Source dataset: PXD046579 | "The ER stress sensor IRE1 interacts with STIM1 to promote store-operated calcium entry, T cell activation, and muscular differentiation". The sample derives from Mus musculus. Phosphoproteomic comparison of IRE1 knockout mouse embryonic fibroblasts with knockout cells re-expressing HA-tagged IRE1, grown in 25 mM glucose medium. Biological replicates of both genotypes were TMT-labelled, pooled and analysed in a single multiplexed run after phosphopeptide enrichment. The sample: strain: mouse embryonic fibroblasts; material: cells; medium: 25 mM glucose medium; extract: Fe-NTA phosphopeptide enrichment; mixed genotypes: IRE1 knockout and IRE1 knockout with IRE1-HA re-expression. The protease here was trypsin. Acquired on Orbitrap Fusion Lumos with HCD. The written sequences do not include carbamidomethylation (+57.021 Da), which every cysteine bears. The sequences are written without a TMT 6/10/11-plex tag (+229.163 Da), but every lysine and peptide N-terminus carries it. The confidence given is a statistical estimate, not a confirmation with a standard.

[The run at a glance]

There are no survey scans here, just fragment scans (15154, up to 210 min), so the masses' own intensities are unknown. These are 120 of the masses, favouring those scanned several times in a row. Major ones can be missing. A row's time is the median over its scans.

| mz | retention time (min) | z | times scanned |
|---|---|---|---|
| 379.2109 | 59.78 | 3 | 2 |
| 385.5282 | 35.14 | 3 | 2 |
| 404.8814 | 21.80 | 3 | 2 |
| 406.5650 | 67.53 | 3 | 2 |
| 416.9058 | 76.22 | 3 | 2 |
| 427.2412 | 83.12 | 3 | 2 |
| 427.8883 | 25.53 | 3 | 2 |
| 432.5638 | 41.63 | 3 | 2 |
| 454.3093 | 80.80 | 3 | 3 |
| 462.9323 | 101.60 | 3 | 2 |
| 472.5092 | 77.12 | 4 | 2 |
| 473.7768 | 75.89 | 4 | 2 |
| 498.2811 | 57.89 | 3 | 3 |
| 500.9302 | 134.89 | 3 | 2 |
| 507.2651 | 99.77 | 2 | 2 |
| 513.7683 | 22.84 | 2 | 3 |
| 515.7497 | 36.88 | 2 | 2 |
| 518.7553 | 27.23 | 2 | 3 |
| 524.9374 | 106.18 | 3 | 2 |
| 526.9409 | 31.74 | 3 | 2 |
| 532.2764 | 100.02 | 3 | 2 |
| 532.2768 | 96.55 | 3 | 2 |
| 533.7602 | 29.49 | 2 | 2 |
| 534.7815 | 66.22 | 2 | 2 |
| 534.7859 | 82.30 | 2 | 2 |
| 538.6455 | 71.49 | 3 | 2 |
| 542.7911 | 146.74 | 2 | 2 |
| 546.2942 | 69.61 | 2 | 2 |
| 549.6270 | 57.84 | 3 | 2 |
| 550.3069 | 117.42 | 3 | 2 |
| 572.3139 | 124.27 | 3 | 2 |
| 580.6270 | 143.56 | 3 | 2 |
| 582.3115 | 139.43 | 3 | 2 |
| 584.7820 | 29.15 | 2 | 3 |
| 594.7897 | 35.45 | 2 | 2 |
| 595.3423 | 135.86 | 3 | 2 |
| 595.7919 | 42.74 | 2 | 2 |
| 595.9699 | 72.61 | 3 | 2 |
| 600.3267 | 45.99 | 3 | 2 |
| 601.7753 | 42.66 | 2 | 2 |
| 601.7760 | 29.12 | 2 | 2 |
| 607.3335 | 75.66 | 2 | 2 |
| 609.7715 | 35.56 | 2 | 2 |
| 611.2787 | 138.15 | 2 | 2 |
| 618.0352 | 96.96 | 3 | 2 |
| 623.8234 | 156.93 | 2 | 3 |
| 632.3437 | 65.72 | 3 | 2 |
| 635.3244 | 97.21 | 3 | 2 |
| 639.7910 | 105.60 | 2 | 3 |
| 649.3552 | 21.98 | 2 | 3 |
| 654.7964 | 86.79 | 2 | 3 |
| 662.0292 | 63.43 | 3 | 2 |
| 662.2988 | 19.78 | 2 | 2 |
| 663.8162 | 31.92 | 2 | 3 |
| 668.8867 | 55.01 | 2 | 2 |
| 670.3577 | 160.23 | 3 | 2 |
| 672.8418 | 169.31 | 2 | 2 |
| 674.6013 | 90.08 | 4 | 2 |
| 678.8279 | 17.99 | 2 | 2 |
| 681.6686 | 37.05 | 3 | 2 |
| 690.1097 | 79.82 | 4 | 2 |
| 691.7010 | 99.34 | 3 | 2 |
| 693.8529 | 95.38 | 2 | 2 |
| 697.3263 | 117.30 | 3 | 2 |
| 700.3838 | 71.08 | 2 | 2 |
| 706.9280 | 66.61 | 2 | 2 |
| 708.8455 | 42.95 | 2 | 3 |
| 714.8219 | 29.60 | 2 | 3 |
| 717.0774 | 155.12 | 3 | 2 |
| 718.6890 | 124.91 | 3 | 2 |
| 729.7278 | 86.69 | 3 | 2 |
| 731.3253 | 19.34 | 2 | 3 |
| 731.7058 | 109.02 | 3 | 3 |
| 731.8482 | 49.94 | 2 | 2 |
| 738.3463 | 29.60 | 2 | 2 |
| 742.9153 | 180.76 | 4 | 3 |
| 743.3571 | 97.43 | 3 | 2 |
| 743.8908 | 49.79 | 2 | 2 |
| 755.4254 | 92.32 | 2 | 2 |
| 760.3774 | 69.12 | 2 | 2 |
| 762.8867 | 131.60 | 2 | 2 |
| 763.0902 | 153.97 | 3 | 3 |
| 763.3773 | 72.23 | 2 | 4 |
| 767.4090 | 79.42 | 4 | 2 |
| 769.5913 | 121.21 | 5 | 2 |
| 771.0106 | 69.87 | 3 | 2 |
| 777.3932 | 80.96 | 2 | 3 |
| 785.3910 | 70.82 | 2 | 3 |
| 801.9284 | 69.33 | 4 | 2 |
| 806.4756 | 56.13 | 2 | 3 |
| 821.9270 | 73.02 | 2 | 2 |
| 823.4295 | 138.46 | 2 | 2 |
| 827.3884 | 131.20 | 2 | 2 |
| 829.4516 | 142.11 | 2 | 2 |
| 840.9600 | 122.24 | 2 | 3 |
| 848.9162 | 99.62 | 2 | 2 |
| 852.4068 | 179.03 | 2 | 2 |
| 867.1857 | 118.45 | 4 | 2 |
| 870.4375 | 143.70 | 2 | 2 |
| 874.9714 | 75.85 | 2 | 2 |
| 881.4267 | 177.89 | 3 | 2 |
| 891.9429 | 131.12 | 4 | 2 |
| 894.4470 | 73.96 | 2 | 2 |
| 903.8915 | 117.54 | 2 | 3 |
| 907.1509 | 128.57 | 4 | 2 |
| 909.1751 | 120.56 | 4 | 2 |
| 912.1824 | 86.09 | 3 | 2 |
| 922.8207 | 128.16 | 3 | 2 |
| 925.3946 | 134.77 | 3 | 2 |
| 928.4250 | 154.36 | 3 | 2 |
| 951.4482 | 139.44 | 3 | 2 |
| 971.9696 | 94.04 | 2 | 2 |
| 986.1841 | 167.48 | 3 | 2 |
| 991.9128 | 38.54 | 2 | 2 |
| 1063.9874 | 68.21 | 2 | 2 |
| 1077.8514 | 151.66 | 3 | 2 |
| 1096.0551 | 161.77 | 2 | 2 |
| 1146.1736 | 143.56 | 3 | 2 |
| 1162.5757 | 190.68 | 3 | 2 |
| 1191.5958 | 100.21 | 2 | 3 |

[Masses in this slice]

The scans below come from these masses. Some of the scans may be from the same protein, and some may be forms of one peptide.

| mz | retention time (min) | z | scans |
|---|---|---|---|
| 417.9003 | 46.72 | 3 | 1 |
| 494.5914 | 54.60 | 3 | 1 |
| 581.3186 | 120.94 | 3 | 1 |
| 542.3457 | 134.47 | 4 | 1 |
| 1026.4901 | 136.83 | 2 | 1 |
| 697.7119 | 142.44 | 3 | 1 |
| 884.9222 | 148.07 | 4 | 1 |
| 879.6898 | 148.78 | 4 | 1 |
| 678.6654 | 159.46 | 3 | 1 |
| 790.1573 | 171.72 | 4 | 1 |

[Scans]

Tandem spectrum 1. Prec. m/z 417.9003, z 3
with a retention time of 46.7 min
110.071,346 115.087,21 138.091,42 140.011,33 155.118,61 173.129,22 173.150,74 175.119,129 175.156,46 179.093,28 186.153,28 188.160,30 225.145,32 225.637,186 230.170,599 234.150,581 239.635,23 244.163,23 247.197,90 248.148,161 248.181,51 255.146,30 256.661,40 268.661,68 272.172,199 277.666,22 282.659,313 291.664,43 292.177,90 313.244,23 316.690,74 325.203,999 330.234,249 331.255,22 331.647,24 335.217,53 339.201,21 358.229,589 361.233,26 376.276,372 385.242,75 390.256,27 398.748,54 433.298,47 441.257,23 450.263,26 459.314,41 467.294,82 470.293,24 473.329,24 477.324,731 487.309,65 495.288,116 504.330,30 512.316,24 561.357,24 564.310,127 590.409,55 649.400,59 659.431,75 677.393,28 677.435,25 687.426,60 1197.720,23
Assignments: -
Possible peptides: unidentified

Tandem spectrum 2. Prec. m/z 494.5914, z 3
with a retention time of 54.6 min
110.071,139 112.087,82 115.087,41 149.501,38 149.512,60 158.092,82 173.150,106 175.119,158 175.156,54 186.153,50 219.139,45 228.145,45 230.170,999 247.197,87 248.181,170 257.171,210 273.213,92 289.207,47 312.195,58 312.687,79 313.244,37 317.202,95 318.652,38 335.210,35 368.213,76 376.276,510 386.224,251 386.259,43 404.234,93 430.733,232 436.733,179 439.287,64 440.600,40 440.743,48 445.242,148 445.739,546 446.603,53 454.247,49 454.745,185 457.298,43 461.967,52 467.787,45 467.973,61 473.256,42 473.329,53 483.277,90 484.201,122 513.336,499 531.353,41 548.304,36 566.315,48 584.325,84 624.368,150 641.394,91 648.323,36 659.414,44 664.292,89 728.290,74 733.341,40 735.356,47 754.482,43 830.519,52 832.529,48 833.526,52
Assignments:
ion	m/z
y1 +K	376.276
y2 +H	513.336
y2 2+	257.171
y3 +Q	641.394
y4 +L	754.482
b1 +S	317.202
b2 +S(ph)	484.201
b4 +PM(ox)	728.290
y3-NH3	624.368
y3-NH3 2+	312.687
b2-H3PO4	386.224
b3-H3PO4	483.277
b4-CH4SO	664.292
a1	289.207
precursor-CH4SO 3+	473.256
Imm-H	110.071
whole tag	230.170
Possible peptides: {"SS(ph)PM(ox)LQHK": "98%"}

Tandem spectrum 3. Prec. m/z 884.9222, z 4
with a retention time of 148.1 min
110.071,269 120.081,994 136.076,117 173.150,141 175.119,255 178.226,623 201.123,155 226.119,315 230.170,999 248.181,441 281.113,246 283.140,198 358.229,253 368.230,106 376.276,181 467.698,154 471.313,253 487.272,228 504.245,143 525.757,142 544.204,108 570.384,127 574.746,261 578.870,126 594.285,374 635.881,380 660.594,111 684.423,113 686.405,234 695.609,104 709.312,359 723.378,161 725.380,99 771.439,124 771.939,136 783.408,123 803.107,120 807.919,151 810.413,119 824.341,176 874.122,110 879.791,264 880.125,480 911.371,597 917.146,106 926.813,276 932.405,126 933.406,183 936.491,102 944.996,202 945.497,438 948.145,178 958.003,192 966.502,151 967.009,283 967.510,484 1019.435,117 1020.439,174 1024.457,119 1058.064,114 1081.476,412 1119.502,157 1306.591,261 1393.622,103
Assignments:
ion	m/z
y1 +R	175.119
y6	594.285
y7 +D	709.312
y8 +D	824.341
y9 +S	911.371
y10 +I	1024.457
y11 +G	1081.476
y13 +PQ	1306.591
y14 +S	1393.622
b1 +Q	358.229
b2 +L	471.313
b3 +V	570.384
b4 +N	684.423
b7 2+ +NKD	635.881
b8 2+ +T	686.405
b10-H3PO4 2+	771.439
b13-H3PO4 2+	967.009
int. PQG	283.140
Imm-F	120.081
whole tag	230.170
b10-H3PO4 2+ isotope	771.939
b13-H3PO4 2+ isotope	967.510
Possible peptides: {"QLVNNKDTTS(ph)FEDISPQGISDDSSTGSR": "60%", "QLVNNKDTT(ph)SFEDISPQGISDDSSTGSR": "35%", "QLVNNKDT(ph)TSFEDISPQGISDDSSTGSR": "5%"}

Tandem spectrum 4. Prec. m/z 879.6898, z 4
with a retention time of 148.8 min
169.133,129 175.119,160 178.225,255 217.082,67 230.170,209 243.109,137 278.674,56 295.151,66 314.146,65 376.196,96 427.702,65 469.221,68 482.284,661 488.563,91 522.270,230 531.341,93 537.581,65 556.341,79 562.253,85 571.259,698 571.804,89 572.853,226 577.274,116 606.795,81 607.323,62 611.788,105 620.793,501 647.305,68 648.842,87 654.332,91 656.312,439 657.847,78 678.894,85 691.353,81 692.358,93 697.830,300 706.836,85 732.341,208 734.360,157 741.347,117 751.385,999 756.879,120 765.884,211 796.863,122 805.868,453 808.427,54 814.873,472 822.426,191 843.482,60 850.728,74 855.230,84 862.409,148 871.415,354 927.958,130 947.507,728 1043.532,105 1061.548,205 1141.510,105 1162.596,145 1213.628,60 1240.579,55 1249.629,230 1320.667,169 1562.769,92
Assignments:
ion	m/z
y1 +R	175.119
y4 +GLH	482.284
y6 +GD	654.332
y7 +P	751.385
y7 2+	376.196
y9 +PV	947.507
y10 +N	1061.548
y11 +T	1162.596
y12 +S	1249.629
y13 +A	1320.667
y15 +NQ	1562.769
b5 2+	427.702
b8 +TAD	1141.510
b8 2+	571.259
b9 +V	1240.579
b9 2+	620.793
b10 2+ +A	656.312
b11 2+ +T	706.836
b13 2+ +SE	814.873
b14 2+ +L	871.415
b15 2+ +L	927.958
y2-NH3	295.151
y7-NH3	734.360
b3-H3PO4	556.341
b3-H3PO4 2+	278.674
b6-H2O 2+	469.221
b8-H3PO4	1043.532
b8-H3PO4 2+	522.270
b8-H2O 2+	562.253
b9-H3PO4 2+	571.804
b9-H2O 2+	611.788
b10-H3PO4	1213.628
b10-H3PO4 2+	607.323
b10-H2O 2+	647.305
b11-H3PO4 2+	657.847
b11-H2O 2+	697.830
b12-H2O 2+	741.347
b13-H3PO4 2+	765.884
b13-H2O 2+	805.868
b14-H3PO4 2+	822.426
b14-H2O 2+	862.409
int. SE	217.082
int. NQ	243.109
int. NQA	314.146
int. PGDGLH	577.274
whole tag	230.170
Possible peptides: {"RTS(ph)AETADVATSELLVNQASTNPVPGDGLHR": "70%", "RT(ph)SAETADVATSELLVNQASTNPVPGDGLHR": "30%"}

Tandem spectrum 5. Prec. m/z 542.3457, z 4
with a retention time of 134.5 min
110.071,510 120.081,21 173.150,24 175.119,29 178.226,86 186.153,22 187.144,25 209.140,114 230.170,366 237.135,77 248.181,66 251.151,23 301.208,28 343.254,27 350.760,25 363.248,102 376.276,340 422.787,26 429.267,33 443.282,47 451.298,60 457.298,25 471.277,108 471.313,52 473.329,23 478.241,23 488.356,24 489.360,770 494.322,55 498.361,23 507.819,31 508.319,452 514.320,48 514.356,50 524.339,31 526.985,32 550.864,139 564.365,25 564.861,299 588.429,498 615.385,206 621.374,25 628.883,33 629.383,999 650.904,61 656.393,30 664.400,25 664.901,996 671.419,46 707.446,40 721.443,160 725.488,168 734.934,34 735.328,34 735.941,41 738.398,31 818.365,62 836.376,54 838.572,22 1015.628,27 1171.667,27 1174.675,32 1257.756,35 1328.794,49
Assignments:
ion	m/z
y1 +K	376.276
y2 +I	489.360
y3 +V	588.429
y4 +H	725.488
y4 2+	363.248
y5 +I	838.572
b1 +L	343.254
b2 2+ +K	350.760
b4 2+ +GS	422.787
b5 2+ +G	451.298
b6 +N	1015.628
b6 2+	508.319
b7 2+ +L	564.861
b8 +E	1257.756
b8 2+	629.383
b9 +A	1328.794
b9 2+	664.901
b10 2+ +I	721.443
b11 3+ +H	526.985
b9-NH3 2+	656.393
int. HV-CO	209.140
int. HV	237.135
int. IH	251.151
Imm-H	110.071
whole tag	230.170
Possible peptides: {"LKGSGNLEAIHVIK": "99%"}

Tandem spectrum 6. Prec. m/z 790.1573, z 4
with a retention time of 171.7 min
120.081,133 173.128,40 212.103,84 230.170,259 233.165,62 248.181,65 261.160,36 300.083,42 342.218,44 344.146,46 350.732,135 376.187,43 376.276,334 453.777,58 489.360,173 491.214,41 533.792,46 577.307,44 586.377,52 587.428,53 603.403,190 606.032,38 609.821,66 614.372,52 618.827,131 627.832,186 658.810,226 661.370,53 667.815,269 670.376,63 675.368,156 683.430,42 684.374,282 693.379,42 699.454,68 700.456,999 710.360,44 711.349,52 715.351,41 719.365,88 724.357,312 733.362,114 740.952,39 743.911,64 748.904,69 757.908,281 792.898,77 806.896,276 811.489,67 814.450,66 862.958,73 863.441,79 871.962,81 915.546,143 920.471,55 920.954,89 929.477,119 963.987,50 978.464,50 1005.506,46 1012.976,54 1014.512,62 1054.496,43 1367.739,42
Assignments:
ion	m/z
y1 +K	376.276
y2 +L	489.360
y3 +N	603.403
y4 +P	700.456
y4 2+	350.732
y6 +SQ	915.546
b1 +K	587.428
b8 2+	733.362
b9 2+ +F	806.896
b10 2+ +L	863.441
b11 2+ +D	920.954
b12 2+ +D	978.464
y3-NH3	586.377
y4-NH3	683.430
y4-NH3 2+	342.218
y5-NH3	811.489
b4-H3PO4 2+	453.777
b5-H3PO4 2+	533.792
b6-H3PO4 2+	577.307
b7-H3PO4 2+	627.832
b7-H2O 2+	667.815
b8-H3PO4	1367.739
b8-H3PO4 2+	684.374
b8-H2O 2+	724.357
b9-H3PO4 2+	757.908
b10-H3PO4 2+	814.450
b11-H3PO4 2+	871.962
b12-H3PO4 2+	929.477
b13-H2O 2+	1012.976
int. PN	212.103
int. IF-CO	233.165
int. IF	261.160
int. LDD	344.146
int. FLD	376.187
int. FLDD	491.214
Imm-F	120.081
whole tag	230.170
Possible peptides: {"KYS(ph)SCSTIFLDDSTVSQPNLK": "50%", "KYSS(ph)CSTIFLDDSTVSQPNLK": "45%"}

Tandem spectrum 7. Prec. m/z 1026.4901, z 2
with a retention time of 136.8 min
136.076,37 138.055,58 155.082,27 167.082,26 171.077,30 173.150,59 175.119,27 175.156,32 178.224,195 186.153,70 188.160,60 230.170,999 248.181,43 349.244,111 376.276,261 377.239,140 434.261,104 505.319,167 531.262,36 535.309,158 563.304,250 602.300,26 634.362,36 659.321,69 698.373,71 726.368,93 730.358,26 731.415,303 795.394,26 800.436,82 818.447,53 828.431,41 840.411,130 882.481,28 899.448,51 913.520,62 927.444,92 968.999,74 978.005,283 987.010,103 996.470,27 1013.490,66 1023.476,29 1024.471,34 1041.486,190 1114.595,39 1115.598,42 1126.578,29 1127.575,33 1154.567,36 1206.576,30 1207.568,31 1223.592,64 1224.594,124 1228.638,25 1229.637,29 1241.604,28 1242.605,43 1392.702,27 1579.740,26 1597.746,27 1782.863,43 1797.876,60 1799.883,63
Assignments:
ion	m/z
y1 +K	376.276
y2 +E	505.319
y3 +E	634.362
y4 +P	731.415
b1 +F	377.239
b2 +G	434.261
b3 +E	563.304
b4 +Y	726.368
b5 +N	840.411
b6 +S	927.444
b7 +N	1041.486
b8 +I	1154.567
y5-H3PO4	800.436
y6-H3PO4	913.520
y8-H3PO4	1114.595
y9-H3PO4	1228.638
b7-H2O	1023.476
b9-H3PO4	1223.592
a1	349.244
a3	535.309
a4	698.373
a6	899.448
a7	1013.490
a8	1126.578
Imm-Y	136.076
whole tag	230.170
b7-H2O isotope	1024.471
y8-H3PO4 isotope	1115.598
a8 isotope	1127.575
y9-H3PO4 isotope	1229.637
Possible peptides: {"FGEYNSNIS(ph)PEEK": "99%"}

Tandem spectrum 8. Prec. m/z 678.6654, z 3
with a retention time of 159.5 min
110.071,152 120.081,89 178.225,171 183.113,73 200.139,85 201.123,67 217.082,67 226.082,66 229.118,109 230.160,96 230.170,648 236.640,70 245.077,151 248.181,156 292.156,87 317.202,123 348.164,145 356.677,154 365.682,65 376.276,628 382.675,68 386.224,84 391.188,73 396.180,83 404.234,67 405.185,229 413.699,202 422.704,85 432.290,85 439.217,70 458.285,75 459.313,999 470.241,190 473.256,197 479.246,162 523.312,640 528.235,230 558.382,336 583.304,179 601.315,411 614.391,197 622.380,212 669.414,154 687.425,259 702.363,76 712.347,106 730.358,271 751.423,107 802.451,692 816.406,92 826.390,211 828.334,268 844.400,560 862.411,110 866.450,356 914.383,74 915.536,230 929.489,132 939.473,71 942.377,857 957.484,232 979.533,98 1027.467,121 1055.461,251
Assignments:
ion	m/z
y1 +K	376.276
y2 +M(ox)	523.312
y3 +V	622.380
y4 +E	751.423
y5 +D	866.450
y6 +L	979.533
b1 +S	317.202
b2 +S	404.234
b5 +S(ph)QE	828.334
b6 +N	942.377
b7 +L	1055.461
y2-CH4SO	459.313
y3-CH4SO	558.382
y4-CH4SO	687.425
y5-CH4SO	802.451
y6-CH4SO	915.536
b2-H2O	386.224
b3-H3PO4	473.256
b4-H3PO4	601.315
b5-H3PO4	730.358
b6-H3PO4	844.400
b7-H3PO4	957.484
a6	914.383
a7	1027.467
int. LD-CO	201.123
int. DE-CO	217.082
int. LD	229.118
int. DE	245.077
whole tag	230.170
Possible peptides: {"SSS(ph)QENLLDEVM(ox)K": "95%"}

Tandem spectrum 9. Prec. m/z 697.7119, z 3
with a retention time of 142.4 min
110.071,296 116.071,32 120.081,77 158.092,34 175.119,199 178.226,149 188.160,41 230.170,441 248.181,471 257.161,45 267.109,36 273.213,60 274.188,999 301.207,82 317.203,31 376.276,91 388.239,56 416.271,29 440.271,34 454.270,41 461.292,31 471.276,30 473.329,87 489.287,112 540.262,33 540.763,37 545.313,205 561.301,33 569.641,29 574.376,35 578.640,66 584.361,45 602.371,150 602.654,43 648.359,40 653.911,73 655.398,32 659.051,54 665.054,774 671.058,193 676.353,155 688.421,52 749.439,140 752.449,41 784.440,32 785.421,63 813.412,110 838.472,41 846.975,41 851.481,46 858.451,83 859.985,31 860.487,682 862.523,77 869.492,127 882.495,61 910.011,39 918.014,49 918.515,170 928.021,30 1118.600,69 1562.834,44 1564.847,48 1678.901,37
Assignments:
ion	m/z
y1 +R	175.119
y2 +V	274.188
b1 +A	301.207
b2 +S	388.239
b3 +T	489.287
b4 +I	602.371
b5 +F	749.439
b6 +L	862.523
b8 2+ +SK	653.911
y1-NH3	158.092
y2-NH3	257.161
y13-H3PO4 2+	846.975
b3-H2O	471.276
b4-H2O	584.361
b9-H3PO4 2+	688.421
b10-H3PO4 2+	752.449
b12-H3PO4 2+	860.487
a1	273.213
a3	461.292
a4	574.376
precursor-H3PO4 3+	665.054
Imm-F	120.081
whole tag	230.170
Possible peptides: {"ASTIFLSKS(ph)QTDVR": "90%"}

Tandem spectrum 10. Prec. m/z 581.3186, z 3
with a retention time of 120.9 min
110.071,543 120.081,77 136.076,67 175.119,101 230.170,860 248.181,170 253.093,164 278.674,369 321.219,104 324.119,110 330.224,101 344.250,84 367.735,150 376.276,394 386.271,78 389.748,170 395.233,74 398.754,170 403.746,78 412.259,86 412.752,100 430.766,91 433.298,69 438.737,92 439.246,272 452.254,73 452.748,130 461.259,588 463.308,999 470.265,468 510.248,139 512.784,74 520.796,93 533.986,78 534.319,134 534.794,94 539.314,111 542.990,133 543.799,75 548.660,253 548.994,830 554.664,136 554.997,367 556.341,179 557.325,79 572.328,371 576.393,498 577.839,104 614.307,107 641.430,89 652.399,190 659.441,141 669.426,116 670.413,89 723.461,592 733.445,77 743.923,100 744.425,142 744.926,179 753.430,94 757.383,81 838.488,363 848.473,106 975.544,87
Assignments:
ion	m/z
y1 +K	376.276
y2 +S	463.308
y3 +L	576.393
y4 +F	723.461
y5 +D	838.488
y6 +H	975.544
b1 +R	386.271
b6 2+	510.248
b3-H3PO4	556.341
b3-H3PO4 2+	278.674
b4-H3PO4	669.426
b5-H3PO4 2+	403.746
b6-H3PO4 2+	461.259
b7-H3PO4 2+	534.794
precursor-H3PO4 3+	548.660
int. HD	253.093
Imm-H	110.071
Imm-F	120.081
whole tag	230.170
Possible peptides: {"RTS(ph)IHDFLSK": "75%", "RT(ph)SIHDFLSK": "25%"}

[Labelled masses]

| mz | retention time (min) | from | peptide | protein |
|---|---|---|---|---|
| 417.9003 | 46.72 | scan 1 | unknown | - |
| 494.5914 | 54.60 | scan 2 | SS(ph)PM(ox)LQHK | Ccdc88a |
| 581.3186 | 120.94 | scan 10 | RTS(ph)IHDFLSK (site uncertain) | Ccdc88a |
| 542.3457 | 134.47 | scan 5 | LKGSGNLEAIHVIK | Cct2 |
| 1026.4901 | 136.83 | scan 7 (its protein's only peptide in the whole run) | FGEYNSNIS(ph)PEEK | Nop14 (rests on one peptide) |
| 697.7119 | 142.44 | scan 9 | ASTIFLSKS(ph)QTDVR | Ccny (or a close relative) |
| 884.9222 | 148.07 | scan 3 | QLVNNKDTTS(ph)FEDISPQGISDDSSTGSR (site uncertain) | Ccdc88a |
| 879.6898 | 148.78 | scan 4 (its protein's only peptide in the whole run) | RTS(ph)AETADVATSELLVNQASTNPVPGDGLHR (site uncertain) | Toe1 (rests on one peptide) |
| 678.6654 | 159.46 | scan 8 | SSS(ph)QENLLDEVM(ox)K | Ccdc88a |
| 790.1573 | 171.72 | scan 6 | KYS(ph)SCSTIFLDDSTVSQPNLK (site uncertain) | Ccny |

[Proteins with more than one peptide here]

- Scans 2, 3, 8 and 10: 4 peptides of Girdin (Ccdc88a, Q5SNZ0). These scans cover residues 1553-1580, 1653-1660, 1702-1714 and 1820-1829 of its 1873 residues.
- Scans 6 and 9: 2 peptides of Cyclin-Y (Ccny, Q8BGU5). These scans cover residues 65-78 and 97-117 of its 341 residues. 1 of the peptides could also come from a close relative.